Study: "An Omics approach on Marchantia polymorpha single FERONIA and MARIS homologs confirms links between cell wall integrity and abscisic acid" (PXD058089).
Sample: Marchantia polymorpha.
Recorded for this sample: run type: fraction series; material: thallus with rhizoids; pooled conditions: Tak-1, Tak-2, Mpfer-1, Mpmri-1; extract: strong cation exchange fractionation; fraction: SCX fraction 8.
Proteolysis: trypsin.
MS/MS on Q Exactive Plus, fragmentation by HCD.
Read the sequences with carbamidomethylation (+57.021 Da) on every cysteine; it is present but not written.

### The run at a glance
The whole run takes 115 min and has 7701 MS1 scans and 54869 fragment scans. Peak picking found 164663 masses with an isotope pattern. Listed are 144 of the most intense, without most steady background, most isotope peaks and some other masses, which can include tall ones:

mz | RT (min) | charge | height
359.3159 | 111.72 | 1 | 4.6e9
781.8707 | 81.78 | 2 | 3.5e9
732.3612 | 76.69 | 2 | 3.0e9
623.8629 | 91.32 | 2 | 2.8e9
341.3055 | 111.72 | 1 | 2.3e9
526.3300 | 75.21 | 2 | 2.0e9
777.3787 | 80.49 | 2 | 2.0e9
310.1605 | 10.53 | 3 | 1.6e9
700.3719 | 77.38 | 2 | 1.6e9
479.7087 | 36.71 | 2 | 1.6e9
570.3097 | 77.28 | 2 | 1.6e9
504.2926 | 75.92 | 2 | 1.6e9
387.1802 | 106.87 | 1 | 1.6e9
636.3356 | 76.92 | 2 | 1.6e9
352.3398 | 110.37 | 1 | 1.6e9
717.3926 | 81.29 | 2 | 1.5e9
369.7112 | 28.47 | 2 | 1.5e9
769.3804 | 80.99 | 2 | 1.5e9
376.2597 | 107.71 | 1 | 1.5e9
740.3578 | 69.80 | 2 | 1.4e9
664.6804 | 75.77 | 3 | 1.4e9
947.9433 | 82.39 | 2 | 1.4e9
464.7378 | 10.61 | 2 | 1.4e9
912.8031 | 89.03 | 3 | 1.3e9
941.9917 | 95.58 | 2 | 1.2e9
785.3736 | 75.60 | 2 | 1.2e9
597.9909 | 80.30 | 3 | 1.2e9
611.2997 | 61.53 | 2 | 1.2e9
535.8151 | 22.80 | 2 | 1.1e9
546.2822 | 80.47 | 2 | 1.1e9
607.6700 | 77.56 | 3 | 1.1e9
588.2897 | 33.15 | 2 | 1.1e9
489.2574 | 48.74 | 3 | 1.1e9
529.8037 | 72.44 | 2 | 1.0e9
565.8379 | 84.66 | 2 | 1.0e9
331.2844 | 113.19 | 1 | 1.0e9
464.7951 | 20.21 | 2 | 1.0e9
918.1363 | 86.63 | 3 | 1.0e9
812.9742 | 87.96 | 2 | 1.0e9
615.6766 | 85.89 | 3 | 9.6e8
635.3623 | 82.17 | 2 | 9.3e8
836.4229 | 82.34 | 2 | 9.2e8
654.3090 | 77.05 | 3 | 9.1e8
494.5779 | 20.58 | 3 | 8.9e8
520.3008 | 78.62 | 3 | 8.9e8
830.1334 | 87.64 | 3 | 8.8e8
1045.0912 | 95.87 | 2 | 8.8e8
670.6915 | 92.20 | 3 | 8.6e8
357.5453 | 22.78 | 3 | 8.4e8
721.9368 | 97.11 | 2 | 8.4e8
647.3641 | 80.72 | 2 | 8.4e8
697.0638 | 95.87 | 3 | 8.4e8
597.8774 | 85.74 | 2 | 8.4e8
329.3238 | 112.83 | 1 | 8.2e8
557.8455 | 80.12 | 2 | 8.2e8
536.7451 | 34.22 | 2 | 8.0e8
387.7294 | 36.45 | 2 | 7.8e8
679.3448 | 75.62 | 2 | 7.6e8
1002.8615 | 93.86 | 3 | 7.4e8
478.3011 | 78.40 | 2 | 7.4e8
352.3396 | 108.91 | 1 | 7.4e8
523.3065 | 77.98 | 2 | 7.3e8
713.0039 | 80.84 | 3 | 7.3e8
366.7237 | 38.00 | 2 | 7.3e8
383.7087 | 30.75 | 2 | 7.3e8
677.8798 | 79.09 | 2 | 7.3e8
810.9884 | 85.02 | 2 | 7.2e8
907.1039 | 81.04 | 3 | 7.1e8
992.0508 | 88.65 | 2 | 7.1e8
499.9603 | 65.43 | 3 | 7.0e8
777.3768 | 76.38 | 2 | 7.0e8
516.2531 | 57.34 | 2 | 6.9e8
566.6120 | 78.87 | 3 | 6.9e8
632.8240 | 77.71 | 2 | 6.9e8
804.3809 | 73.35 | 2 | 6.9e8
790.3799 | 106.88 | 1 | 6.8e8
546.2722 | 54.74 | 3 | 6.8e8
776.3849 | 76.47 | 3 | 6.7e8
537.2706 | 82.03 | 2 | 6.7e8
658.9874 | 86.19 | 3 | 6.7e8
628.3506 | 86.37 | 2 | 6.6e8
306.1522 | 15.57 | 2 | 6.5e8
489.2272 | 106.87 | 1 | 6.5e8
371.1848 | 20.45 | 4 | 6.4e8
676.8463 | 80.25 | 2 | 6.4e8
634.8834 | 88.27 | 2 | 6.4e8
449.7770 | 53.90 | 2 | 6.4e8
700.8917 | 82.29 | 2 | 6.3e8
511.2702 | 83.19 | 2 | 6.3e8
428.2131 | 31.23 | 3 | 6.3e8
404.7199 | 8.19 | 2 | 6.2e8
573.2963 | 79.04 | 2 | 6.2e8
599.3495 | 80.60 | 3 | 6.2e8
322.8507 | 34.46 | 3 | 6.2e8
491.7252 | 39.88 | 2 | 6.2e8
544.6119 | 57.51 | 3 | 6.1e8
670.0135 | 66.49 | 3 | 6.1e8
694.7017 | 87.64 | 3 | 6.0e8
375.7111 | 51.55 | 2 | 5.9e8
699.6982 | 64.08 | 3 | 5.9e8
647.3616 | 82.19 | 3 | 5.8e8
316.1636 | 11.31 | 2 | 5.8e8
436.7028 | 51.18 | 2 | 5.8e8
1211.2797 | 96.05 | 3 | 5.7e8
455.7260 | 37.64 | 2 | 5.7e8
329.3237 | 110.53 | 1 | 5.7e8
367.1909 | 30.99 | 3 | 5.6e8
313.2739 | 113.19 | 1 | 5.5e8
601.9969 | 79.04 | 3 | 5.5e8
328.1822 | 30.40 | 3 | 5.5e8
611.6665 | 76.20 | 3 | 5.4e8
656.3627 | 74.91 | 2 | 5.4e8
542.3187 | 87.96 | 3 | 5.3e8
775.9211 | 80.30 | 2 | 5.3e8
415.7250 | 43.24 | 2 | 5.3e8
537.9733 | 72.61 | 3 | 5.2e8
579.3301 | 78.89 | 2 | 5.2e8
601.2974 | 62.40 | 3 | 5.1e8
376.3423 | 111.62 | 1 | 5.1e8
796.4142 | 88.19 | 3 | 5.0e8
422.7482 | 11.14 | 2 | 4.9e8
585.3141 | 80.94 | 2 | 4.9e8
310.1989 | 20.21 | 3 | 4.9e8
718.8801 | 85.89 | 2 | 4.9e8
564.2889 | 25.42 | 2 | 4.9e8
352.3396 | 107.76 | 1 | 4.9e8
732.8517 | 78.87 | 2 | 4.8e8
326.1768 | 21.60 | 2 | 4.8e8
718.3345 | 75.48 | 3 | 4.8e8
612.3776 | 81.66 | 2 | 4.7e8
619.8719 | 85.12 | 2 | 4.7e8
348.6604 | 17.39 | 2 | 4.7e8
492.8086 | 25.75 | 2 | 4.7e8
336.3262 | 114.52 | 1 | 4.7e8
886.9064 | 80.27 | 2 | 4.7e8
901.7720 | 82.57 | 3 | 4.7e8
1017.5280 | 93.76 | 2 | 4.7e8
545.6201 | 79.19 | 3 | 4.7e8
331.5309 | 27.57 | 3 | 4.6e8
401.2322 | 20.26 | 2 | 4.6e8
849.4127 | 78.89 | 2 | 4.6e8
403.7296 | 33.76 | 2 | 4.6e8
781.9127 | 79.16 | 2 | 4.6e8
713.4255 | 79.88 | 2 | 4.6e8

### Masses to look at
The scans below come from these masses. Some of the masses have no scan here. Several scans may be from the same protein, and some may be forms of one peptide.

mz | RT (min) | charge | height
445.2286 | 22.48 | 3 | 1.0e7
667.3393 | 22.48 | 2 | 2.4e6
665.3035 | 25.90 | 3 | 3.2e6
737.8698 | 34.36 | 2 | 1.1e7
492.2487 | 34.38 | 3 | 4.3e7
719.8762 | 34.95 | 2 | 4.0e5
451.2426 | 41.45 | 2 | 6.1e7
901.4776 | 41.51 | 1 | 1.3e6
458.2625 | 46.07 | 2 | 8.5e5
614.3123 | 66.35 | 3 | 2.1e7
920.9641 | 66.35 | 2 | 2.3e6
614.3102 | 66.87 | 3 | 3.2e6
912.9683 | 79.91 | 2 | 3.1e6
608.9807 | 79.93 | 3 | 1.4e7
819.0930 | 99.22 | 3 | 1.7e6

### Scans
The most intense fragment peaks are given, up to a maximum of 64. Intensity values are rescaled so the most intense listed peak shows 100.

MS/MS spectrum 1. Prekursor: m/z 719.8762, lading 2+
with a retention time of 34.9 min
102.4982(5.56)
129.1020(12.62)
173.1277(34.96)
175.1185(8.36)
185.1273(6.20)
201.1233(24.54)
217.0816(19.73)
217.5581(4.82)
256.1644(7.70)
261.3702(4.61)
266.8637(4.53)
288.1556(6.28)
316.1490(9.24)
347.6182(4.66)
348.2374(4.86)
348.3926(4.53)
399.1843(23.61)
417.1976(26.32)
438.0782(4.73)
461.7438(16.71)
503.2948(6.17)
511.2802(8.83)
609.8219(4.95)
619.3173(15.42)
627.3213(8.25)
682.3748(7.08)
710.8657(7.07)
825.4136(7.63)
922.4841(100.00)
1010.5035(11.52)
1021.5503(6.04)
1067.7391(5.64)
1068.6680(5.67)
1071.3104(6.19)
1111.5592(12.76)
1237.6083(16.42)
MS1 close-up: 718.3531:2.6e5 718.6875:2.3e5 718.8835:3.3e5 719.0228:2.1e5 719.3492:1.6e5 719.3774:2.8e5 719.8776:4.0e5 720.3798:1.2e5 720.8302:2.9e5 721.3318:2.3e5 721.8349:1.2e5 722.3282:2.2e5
Ranking: {"TVSEVPNHASLQR as its M+1 isotope": "99%"}
Protein: Ethanolamine-phosphate cytidylyltransferase (AXG93_1275s1380, A0A176VM89)
Peak assignments:
173.1277: a2
175.1185: y1
201.1233: b2
217.0816: SE internal
288.1556: b3
316.1490: VSE internal
399.1843: b4-18
417.1976: b4
461.7438: y8^2+
503.2948: y4
511.2802: y9^2+
619.3173: y11^2+
710.8657: precursor-17^2+
922.4841: y8
1021.5503: y9

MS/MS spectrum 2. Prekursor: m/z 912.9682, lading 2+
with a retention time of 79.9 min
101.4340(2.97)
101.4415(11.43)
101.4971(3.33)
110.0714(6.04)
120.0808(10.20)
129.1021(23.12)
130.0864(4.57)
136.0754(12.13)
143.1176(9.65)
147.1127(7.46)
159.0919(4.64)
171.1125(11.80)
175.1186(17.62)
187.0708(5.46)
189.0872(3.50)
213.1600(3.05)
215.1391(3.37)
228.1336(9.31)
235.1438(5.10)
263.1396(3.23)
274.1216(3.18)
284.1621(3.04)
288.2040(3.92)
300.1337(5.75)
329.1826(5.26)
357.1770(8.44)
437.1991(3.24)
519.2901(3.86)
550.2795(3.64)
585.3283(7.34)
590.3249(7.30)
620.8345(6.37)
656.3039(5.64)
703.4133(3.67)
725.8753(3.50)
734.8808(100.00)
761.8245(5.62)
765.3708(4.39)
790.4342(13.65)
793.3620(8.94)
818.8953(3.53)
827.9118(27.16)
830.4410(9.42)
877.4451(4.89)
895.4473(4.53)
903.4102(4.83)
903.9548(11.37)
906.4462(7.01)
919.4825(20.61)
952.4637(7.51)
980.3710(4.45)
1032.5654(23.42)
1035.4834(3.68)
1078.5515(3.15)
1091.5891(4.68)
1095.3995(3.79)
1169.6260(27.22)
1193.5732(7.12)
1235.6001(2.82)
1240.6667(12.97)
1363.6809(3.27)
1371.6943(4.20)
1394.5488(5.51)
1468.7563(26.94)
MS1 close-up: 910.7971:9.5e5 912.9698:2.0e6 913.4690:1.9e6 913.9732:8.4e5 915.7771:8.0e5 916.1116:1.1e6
Ranking: {"AVGEPMAHLESIASSAVR": "99%"}
Protein: Pyruvate kinase (Mp_7g03280, A0AAF6BVP1)
Peak assignments:
110.0714: H immonium
143.1176: a2
171.1125: b2
175.1186: y1
187.0708: GE internal
228.1336: b3
329.1826: a4
357.1770: b4
437.1991: PMAH internal
519.2901: y5
550.2795: PMAHL internal
590.3249: y6
620.8345: y12^2+
656.3039: b7
703.4133: y7
725.8753: y14-18^2+
734.8808: y14^2+
765.3708: a8
790.4342: y8
793.3620: b8
827.9118: y16^2+
877.4451: y17^2+
903.9548: precursor-18^2+
906.4462: b9
919.4825: y9
1032.5654: y10
1035.4834: b10
1169.6260: y11
1235.6001: b12
1240.6667: y12
1371.6943: y13
1468.7563: y14

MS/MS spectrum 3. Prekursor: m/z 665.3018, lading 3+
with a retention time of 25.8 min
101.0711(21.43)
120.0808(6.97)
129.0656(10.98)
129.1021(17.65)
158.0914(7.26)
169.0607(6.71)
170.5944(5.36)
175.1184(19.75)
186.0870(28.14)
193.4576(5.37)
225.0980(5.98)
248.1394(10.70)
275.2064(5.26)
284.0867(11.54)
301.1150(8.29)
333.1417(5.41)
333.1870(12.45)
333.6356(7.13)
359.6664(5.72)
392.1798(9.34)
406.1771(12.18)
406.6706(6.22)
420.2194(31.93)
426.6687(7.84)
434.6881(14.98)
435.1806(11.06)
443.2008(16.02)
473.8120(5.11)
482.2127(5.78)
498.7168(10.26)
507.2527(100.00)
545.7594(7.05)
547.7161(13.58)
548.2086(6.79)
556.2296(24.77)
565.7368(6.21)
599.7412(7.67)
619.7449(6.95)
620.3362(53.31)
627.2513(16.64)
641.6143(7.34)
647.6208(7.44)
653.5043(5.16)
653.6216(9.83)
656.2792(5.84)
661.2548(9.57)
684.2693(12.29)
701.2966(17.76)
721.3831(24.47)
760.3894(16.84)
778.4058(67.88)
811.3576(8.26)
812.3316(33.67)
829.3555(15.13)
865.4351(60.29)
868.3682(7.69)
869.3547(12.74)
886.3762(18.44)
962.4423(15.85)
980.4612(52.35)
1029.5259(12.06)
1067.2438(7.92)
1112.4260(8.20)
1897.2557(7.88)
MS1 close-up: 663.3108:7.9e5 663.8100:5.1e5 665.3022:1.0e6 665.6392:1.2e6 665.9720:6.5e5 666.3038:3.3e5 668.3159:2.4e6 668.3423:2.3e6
Ranking: {"QFSHGSGQGQDSGTLSSGTR": "99%"}
Protein: Ethanolamine-phosphate cytidylyltransferase (AXG93_1275s1380, A0A176VM89)
Peak assignments:
101.0711: a1
120.0808: F immonium
158.0914: y1-17
175.1184: y1
186.0870: GQ internal
225.0980: SH internal
248.1394: a2
301.1150: GQD internal
333.1417: SSGT internal
333.1870: y3
406.1771: b8-18^2+
406.6706: b8-17^2+
420.2194: y4
434.6881: b9-18^2+
435.1806: b9-17^2+
482.2127: b4-18
498.7168: b10-18^2+
507.2527: y5
545.7594: y11-18^2+
556.2296: b11-18^2+
599.7412: b12-18^2+
620.3362: y6
627.2513: b6-17
684.2693: b7-17
701.2966: b7
721.3831: y7
760.3894: y8-18
778.4058: y8
812.3316: b8-17
829.3555: b8
865.4351: y9
868.3682: b9-18
869.3547: b9-17
886.3762: b9
962.4423: y10-18
980.4612: y10
1112.4260: b11-17

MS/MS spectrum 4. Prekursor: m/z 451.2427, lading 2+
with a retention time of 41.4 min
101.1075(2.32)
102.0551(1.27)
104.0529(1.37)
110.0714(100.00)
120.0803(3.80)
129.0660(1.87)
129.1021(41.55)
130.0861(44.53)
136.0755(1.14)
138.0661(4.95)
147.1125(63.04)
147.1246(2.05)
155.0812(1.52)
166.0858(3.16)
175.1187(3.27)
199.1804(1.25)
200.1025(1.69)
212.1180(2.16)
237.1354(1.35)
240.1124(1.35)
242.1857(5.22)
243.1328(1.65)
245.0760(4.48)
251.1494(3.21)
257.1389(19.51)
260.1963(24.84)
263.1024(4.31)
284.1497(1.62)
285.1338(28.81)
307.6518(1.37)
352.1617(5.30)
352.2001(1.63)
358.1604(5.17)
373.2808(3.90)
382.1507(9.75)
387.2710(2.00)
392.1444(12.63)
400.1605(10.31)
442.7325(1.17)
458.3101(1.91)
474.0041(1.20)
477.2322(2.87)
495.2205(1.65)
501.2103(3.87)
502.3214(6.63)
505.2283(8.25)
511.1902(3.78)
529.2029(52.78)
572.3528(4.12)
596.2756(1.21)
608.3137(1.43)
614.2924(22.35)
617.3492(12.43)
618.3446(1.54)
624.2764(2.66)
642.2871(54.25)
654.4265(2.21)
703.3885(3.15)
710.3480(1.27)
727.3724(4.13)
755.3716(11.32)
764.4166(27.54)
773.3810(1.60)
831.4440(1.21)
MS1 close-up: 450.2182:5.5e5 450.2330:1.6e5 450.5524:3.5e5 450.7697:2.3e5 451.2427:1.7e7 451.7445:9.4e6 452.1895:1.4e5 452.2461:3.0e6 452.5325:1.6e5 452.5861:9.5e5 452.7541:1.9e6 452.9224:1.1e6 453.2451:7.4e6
Ranking: {"HFDEILK": "99%"}
Protein: Pyruvate kinase (Mp_7g03280, A0AAF6BVP1)
Peak assignments:
101.1075: K immonium
102.0551: E immonium
110.0714: H immonium
120.0803: F immonium
129.1021: y1-18
130.0861: y1-17
147.1125: y1
242.1857: y2-18
243.1328: EI internal
245.0760: DE internal
257.1389: a2
260.1963: y2
263.1024: FD internal
285.1338: b2
358.1604: DEI internal
373.2808: y3
382.1507: b3-18
392.1444: FDE internal
400.1605: b3
442.7325: precursor-17^2+
501.2103: a4
502.3214: y4
505.2283: FDEI internal
511.1902: b4-18
529.2029: b4
614.2924: a5
617.3492: y5
624.2764: b5-18
642.2871: b5
727.3724: a6
755.3716: b6
764.4166: y6

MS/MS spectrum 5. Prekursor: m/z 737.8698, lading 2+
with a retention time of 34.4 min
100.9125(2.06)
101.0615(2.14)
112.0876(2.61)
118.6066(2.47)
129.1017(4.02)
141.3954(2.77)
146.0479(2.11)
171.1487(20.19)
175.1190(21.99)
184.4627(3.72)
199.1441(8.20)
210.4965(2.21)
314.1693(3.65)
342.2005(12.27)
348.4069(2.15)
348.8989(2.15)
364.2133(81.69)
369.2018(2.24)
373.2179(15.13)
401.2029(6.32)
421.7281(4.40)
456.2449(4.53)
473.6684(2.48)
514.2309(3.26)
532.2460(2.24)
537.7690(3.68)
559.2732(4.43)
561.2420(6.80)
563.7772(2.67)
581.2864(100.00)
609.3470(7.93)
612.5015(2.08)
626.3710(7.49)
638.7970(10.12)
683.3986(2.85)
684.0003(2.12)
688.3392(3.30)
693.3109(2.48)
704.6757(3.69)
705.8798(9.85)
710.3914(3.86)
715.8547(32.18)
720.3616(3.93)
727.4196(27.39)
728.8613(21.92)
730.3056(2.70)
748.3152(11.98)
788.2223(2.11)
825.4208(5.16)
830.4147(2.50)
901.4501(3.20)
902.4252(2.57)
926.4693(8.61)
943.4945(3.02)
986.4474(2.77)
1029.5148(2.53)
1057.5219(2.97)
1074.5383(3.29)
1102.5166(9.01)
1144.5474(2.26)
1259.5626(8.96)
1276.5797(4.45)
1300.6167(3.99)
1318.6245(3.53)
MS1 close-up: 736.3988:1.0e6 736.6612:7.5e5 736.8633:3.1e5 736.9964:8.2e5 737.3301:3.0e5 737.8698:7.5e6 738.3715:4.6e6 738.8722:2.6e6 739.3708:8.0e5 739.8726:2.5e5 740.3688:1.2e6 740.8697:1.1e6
Ranking: {"VVDSMTDTPRPTR": "99%"}
Protein: Pyruvate kinase (Mp_7g03280, A0AAF6BVP1)
Peak assignments:
112.0876: R-17 immonium
171.1487: a2
175.1190: y1
199.1441: b2
314.1693: b3
364.2133: y6^2+
373.2179: y3
401.2029: b4
421.7281: y7^2+
514.2309: b5-18
532.2460: b5
537.7690: y9^2+
581.2864: y10^2+
609.3470: y5-17
626.3710: y5
638.7970: y11^2+
688.3392: y12^2+
710.3914: y6-17
727.4196: y6
728.8613: precursor-18^2+
730.3056: b7-18
748.3152: b7
825.4208: y7-17
926.4693: y8-17
943.4945: y8
1074.5383: y9
1102.5166: b10
1144.5474: y10-17
1259.5626: y11-17
1276.5797: y11
1300.6167: b12

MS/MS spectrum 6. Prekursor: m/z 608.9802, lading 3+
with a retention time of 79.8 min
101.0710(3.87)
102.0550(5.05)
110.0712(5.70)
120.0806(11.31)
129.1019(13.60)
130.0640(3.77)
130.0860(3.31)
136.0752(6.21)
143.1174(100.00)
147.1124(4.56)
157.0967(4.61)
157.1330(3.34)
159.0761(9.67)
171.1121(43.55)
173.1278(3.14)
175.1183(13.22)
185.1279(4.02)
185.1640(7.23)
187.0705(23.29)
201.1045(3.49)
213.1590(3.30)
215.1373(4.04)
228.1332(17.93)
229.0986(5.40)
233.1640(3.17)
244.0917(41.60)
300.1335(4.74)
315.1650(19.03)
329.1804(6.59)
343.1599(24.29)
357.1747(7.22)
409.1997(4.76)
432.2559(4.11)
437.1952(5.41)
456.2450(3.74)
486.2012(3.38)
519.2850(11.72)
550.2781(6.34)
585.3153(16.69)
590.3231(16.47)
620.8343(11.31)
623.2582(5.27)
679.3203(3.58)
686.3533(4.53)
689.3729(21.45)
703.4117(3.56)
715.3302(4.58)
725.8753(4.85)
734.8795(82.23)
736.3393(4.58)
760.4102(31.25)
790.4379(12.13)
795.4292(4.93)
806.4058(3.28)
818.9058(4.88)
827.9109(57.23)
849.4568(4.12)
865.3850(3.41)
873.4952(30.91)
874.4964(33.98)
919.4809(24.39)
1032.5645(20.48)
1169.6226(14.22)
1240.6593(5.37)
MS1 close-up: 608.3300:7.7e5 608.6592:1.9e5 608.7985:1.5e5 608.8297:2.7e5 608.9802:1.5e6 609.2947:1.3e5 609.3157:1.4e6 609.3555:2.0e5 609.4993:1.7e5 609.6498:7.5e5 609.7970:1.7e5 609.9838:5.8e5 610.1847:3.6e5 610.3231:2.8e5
Same neutral mass as scan 2, in a different charge state and at about the same time. The peaks in common include scan 2's y8, y9, y10, y11, y12, y12^2+, y14^2+ and y16^2+.
Ranking: {"AVGEPMAHLESIASSAVR": "99%"}
Protein: Pyruvate kinase (Mp_7g03280, A0AAF6BVP1)
Peak assignments:
102.0550: E immonium
110.0712: H immonium
129.1019: VG-28 internal
143.1174: a2
157.0967: VG internal
157.1330: IA-28 internal
159.0761: AS internal
171.1121: b2
175.1183: y1
185.1279: IA internal
187.0705: GE internal
201.1045: PM-28 internal
228.1332: b3
229.0986: PM internal
329.1804: a4
357.1747: b4
432.2559: y4
437.1952: PMAH internal
519.2850: y5
550.2781: PMAHL internal
585.3153: y11^2+
590.3231: y6
620.8343: y12^2+
679.3203: PMAHLE internal
686.3533: y13^2+
703.4117: y7
725.8753: y14-18^2+
734.8795: y14^2+
790.4379: y8
818.9058: y16-18^2+
827.9109: y16^2+
919.4809: y9
1032.5645: y10
1169.6226: y11
1240.6593: y12

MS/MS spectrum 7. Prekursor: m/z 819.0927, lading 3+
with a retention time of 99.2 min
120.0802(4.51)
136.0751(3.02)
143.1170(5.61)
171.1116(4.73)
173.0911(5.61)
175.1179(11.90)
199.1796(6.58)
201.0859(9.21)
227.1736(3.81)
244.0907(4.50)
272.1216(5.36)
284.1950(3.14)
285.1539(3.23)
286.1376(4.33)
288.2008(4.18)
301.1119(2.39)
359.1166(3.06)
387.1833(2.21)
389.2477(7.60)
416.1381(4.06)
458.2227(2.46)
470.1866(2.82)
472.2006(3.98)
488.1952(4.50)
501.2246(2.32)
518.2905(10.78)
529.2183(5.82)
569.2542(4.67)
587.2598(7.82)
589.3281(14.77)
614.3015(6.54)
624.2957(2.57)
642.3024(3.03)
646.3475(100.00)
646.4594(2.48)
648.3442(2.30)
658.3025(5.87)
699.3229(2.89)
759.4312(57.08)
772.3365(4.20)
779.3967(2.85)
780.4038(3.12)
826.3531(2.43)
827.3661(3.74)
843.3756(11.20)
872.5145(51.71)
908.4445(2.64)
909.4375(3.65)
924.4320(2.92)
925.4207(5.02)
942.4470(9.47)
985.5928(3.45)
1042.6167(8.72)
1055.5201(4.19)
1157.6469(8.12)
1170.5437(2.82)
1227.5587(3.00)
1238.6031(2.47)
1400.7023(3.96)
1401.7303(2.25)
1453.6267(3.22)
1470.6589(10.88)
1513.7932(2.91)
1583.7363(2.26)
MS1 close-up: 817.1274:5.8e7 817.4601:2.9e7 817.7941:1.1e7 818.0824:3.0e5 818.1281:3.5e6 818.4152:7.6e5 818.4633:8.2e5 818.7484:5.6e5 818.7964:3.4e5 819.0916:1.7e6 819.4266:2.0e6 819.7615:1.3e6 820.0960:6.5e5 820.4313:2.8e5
Ranking: {"AEATDVANAVLDGADGILLGAETLR": "99%"}
Protein: Pyruvate kinase (Mp_7g03280, A0AAF6BVP1)
Peak assignments:
143.1170: VA-28 internal
171.1116: VA internal
173.0911: a2
175.1179: y1
199.1796: IL-28 internal
201.0859: b2
227.1736: IL internal
244.0907: DGA internal
272.1216: b3
284.1950: AVL internal
285.1539: VAN internal
286.1376: DVA internal
288.2008: y2
301.1119: GADG internal
359.1166: DGAD internal
387.1833: ATDV internal
389.2477: y3
470.1866: b5-18
488.1952: b5
518.2905: y4
569.2542: b6-18
587.2598: b6
589.3281: y5
646.3475: y6
658.3025: b7
759.4312: y7
772.3365: b8
826.3531: b9-17
843.3756: b9
872.5145: y8
924.4320: b10-18
925.4207: b10-17
942.4470: b10
985.5928: y9
1042.6167: y10
1055.5201: b11
1157.6469: y11
1170.5437: b12
1227.5587: b13
1453.6267: b16-17
1470.6589: b16
1513.7932: y15
1583.7363: b17

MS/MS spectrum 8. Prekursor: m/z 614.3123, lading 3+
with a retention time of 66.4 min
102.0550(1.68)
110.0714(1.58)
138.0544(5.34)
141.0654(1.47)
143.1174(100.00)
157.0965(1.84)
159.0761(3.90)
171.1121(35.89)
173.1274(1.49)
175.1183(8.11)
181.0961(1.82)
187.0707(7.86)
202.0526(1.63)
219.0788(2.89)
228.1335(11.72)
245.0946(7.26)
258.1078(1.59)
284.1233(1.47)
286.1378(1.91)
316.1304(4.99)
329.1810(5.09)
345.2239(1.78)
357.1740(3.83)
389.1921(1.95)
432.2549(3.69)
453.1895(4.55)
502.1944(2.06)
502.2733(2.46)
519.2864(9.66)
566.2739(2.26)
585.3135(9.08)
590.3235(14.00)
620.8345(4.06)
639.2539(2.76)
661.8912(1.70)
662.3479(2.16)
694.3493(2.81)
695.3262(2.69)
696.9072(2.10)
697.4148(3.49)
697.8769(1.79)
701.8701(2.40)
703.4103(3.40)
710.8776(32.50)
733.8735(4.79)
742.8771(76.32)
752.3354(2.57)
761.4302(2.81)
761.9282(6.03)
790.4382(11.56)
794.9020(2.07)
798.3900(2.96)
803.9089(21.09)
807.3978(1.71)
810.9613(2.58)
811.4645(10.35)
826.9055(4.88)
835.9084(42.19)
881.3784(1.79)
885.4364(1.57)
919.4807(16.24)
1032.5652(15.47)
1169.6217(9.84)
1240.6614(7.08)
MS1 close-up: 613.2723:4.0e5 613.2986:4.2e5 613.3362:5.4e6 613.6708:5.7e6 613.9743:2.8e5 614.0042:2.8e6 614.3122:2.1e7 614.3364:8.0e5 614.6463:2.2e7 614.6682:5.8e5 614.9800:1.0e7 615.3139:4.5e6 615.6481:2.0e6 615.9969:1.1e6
Compared with scan 2, this peptide measures about 15.99 Da heavier. Shared peaks include scan 2's y6, y7, y8, y9, y10, y11, y12 and y12^2+. Moved by the same mass, divided by the ion's charge: scan 2's y14^2+ to 742.8771, y16^2+ to 835.9084, y17^2+ to 885.4364.
Ranking: {"AVGEPM(ox)AHLESIASSAVR": "99%"}
Protein: Pyruvate kinase (Mp_7g03280, A0AAF6BVP1)
Peak assignments:
102.0550: E immonium
110.0714: H immonium
141.0654: AS-18 internal
143.1174: a2
157.0965: VG internal
159.0761: AS internal
171.1121: b2
175.1183: y1
187.0707: GE internal
219.0788: M(ox)A internal
228.1335: b3
245.0946: PM(ox) internal
284.1233: GEP internal
286.1378: VGE internal
316.1304: PM(ox)A internal
329.1810: a4
345.2239: y3
357.1740: b4
432.2549: y4
453.1895: PM(ox)AH internal
519.2864: y5
566.2739: PM(ox)AHL internal
585.3135: y11^2+
590.3235: y6
620.8345: y12^2+
662.3479: y13-64^2+
694.3493: y13^2+
703.4103: y7
710.8776: y14-64^2+
733.8735: y14-18^2+
742.8771: y14^2+
790.4382: y8
798.3900: y15-18^2+
803.9089: y16-64^2+
807.3978: y15^2+
826.9055: y16-18^2+
835.9084: y16^2+
885.4364: y17^2+
919.4807: y9
1032.5652: y10
1169.6217: y11
1240.6614: y12

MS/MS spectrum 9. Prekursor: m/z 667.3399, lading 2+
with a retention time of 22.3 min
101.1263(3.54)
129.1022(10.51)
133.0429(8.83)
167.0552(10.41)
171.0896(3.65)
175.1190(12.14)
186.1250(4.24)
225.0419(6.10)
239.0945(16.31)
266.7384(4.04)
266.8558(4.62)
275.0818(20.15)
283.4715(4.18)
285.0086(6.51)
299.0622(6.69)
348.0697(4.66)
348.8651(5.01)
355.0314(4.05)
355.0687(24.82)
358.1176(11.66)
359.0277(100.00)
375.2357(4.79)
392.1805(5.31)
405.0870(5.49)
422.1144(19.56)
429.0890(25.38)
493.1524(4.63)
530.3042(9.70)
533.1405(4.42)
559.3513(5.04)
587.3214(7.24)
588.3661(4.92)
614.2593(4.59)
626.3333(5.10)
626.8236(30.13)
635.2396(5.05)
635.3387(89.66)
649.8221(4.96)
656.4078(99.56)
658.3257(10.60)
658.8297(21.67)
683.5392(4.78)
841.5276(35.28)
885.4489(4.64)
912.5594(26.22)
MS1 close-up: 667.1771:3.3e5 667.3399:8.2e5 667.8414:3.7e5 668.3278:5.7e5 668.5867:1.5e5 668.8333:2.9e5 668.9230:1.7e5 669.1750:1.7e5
Ranking: {"CNM(ox)AGKPAIVTR": "99%"}
Protein: Pyruvate kinase (Mp_7g03280, A0AAF6BVP1)
Peak assignments:
133.0429: a1
175.1190: y1
186.1250: GK internal
275.0818: b2
358.1176: b3-64
375.2357: y3
405.0870: b3-17
422.1144: b3
493.1524: b4
530.3042: y10^2+
533.1405: b5-17
559.3513: y5
587.3214: y11^2+
635.3387: precursor-64^2+
656.4078: y6
658.3257: precursor-18^2+
658.8297: precursor-17^2+
841.5276: y8
912.5594: y9

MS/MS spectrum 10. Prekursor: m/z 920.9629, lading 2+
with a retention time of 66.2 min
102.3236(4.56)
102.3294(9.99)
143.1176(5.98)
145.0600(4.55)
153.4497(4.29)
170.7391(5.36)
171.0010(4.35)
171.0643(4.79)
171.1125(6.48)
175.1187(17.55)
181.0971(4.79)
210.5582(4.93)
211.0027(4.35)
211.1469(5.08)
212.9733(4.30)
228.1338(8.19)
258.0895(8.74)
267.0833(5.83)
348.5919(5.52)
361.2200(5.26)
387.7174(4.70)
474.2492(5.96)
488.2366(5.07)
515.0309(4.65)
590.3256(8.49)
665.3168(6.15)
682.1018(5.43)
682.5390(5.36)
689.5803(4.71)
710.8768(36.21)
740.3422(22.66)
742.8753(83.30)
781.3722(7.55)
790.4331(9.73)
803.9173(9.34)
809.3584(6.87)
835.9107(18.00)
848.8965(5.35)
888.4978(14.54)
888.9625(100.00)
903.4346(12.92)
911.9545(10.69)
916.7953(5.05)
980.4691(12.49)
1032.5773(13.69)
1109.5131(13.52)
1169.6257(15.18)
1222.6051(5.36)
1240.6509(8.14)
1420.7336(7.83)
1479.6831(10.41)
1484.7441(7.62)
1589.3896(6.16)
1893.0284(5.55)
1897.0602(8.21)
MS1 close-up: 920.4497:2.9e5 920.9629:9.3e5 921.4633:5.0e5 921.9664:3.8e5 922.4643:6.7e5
Same neutral mass as scan 8, at another charge and at about the same time. Recurring here: that scan's y1, y6, y8, y10, y11, y12, y14^2+ and y16^2+.
Ranking: {"AVGEPM(ox)AHLESIASSAVR": "99%"}
Protein: Pyruvate kinase (Mp_7g03280, A0AAF6BVP1)
Peak assignments:
143.1176: a2
171.1125: b2
175.1187: y1
228.1338: b3
590.3256: y6
710.8768: y14-64^2+
742.8753: y14^2+
790.4331: y8
809.3584: b8
835.9107: y16^2+
888.9625: precursor-64^2+
911.9545: precursor-18^2+
1032.5773: y10
1169.6257: y11
1240.6509: y12
1484.7441: y14

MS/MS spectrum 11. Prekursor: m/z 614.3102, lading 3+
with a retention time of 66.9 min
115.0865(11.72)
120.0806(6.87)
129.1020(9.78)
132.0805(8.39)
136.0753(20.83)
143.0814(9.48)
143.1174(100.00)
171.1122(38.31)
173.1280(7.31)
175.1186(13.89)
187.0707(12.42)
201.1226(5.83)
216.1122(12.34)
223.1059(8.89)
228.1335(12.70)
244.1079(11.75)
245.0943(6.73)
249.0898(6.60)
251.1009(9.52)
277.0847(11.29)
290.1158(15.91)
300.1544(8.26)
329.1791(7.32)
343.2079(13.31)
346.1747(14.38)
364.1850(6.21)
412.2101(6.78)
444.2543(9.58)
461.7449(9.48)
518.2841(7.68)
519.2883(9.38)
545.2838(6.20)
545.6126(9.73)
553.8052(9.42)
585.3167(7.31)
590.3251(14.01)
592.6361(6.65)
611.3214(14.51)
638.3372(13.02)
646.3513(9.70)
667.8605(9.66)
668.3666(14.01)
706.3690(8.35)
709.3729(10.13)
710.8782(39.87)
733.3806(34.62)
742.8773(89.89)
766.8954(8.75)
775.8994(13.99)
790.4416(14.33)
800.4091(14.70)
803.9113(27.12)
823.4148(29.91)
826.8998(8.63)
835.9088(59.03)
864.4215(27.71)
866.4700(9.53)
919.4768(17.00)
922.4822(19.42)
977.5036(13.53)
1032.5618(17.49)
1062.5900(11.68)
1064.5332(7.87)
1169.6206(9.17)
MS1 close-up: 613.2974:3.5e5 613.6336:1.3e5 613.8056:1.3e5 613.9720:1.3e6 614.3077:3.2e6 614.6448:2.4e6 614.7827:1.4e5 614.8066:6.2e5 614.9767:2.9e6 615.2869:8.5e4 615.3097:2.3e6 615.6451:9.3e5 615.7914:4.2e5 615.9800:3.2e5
The same neutral mass as scan 10, in a different charge state. Recurring here: that scan's b3, y1, y6, y8, y10, y11, y14^2+ and y16^2+.
Ranking: {"AVGEPM(ox)AHLESIASSAVR": "99%"}
Protein: Pyruvate kinase (Mp_7g03280, A0AAF6BVP1)
Peak assignments:
143.1174: a2
171.1122: b2
173.1280: SI-28 internal
175.1186: y1
187.0707: GE internal
201.1226: SI internal
228.1335: b3
245.0943: PM(ox) internal
343.2079: y7-18^2+
519.2883: y5
585.3167: y11^2+
590.3251: y6
710.8782: y14-64^2+
742.8773: y14^2+
790.4416: y8
803.9113: y16-64^2+
826.8998: y16-18^2+
835.9088: y16^2+
919.4768: y9
1032.5618: y10
1169.6206: y11
Apparently also in the isolation window: AAM(ox)ESLDALVNAGHTPAR [z=3] - b2 143.0814, b3 290.1158, y4 444.2543, y6 638.3372, y7 709.3729, y8 823.4148, y9 922.4822

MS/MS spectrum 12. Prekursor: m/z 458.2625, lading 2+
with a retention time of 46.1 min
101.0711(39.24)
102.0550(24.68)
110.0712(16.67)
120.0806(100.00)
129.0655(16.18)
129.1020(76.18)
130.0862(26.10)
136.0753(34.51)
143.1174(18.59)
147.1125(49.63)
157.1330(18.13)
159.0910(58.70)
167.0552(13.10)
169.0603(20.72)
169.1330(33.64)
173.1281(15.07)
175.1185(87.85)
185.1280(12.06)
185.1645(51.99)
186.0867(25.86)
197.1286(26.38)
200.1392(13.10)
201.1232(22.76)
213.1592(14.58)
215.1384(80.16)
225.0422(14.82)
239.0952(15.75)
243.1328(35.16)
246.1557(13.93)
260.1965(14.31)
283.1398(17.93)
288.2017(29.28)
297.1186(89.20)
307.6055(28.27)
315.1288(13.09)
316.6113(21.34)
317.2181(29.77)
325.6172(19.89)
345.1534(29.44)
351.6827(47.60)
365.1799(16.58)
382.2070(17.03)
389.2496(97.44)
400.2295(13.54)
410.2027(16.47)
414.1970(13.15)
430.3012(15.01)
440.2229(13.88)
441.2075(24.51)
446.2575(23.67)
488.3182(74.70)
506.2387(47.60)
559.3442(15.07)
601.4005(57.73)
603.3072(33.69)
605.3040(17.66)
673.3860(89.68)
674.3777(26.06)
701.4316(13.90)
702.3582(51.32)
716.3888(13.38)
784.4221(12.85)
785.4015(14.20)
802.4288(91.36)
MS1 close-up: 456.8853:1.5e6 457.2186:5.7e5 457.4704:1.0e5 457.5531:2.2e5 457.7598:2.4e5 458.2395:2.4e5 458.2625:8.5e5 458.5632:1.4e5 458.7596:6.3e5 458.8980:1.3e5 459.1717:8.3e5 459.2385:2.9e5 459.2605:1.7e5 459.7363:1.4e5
Ranking: {"IENIEGLK": "99%"}
Protein: Pyruvate kinase (Mp_7g03280, A0AAF6BVP1)
Peak assignments:
102.0550: E immonium
129.1020: y1-18
130.0862: y1-17
147.1125: y1
215.1384: a2
243.1328: b2
260.1965: y2
317.2181: y3
414.1970: NIEG internal
446.2575: y4
559.3442: y5
673.3860: y6
784.4221: y7-18
785.4015: y7-17
802.4288: y7

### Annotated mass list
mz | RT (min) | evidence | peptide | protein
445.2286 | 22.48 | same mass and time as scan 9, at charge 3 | CNM(ox)AGKPAIVTR | Pyruvate kinase (A0AAF6BVP1)
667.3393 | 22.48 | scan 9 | CNM(ox)AGKPAIVTR | Pyruvate kinase (A0AAF6BVP1)
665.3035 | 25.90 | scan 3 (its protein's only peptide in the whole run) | QFSHGSGQGQDSGTLSSGTR | Ethanolamine-phosphate cytidylyltransferase (A0A176VM89) (rests on one peptide)
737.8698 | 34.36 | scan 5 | VVDSMTDTPRPTR | Pyruvate kinase (A0AAF6BVP1)
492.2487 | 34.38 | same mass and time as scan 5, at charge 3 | VVDSMTDTPRPTR | Pyruvate kinase (A0AAF6BVP1)
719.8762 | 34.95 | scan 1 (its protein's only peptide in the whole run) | TVSEVPNHASLQR as its M+1 isotope | Ethanolamine-phosphate cytidylyltransferase (A0A176VM89) (rests on one peptide)
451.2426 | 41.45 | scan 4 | HFDEILK | Pyruvate kinase (A0AAF6BVP1)
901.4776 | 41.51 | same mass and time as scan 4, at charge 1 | HFDEILK | Pyruvate kinase (A0AAF6BVP1)
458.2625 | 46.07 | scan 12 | IENIEGLK | Pyruvate kinase (A0AAF6BVP1)
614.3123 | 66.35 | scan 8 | AVGEPM(ox)AHLESIASSAVR | Pyruvate kinase (A0AAF6BVP1)
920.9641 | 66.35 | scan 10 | AVGEPM(ox)AHLESIASSAVR | Pyruvate kinase (A0AAF6BVP1)
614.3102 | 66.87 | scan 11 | AVGEPM(ox)AHLESIASSAVR | Pyruvate kinase (A0AAF6BVP1)
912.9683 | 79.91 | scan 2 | AVGEPMAHLESIASSAVR | Pyruvate kinase (A0AAF6BVP1)
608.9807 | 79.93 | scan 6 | AVGEPMAHLESIASSAVR | Pyruvate kinase (A0AAF6BVP1)
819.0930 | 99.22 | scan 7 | AEATDVANAVLDGADGILLGAETLR | Pyruvate kinase (A0AAF6BVP1)

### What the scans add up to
- Scans 1 and 3: 2 peptides of Ethanolamine-phosphate cytidylyltransferase (AXG93_1275s1380, A0A176VM89). These scans cover residues 324-356 of its 547 residues.
- Scans 2, 4, 5, 6, 7, 8, 9, 10, 11 and 12: 6 peptides of Pyruvate kinase (Mp_7g03280, A0AAF6BVP1). These scans cover residues 306-320, 352-401 and 435-452 of its 577 residues.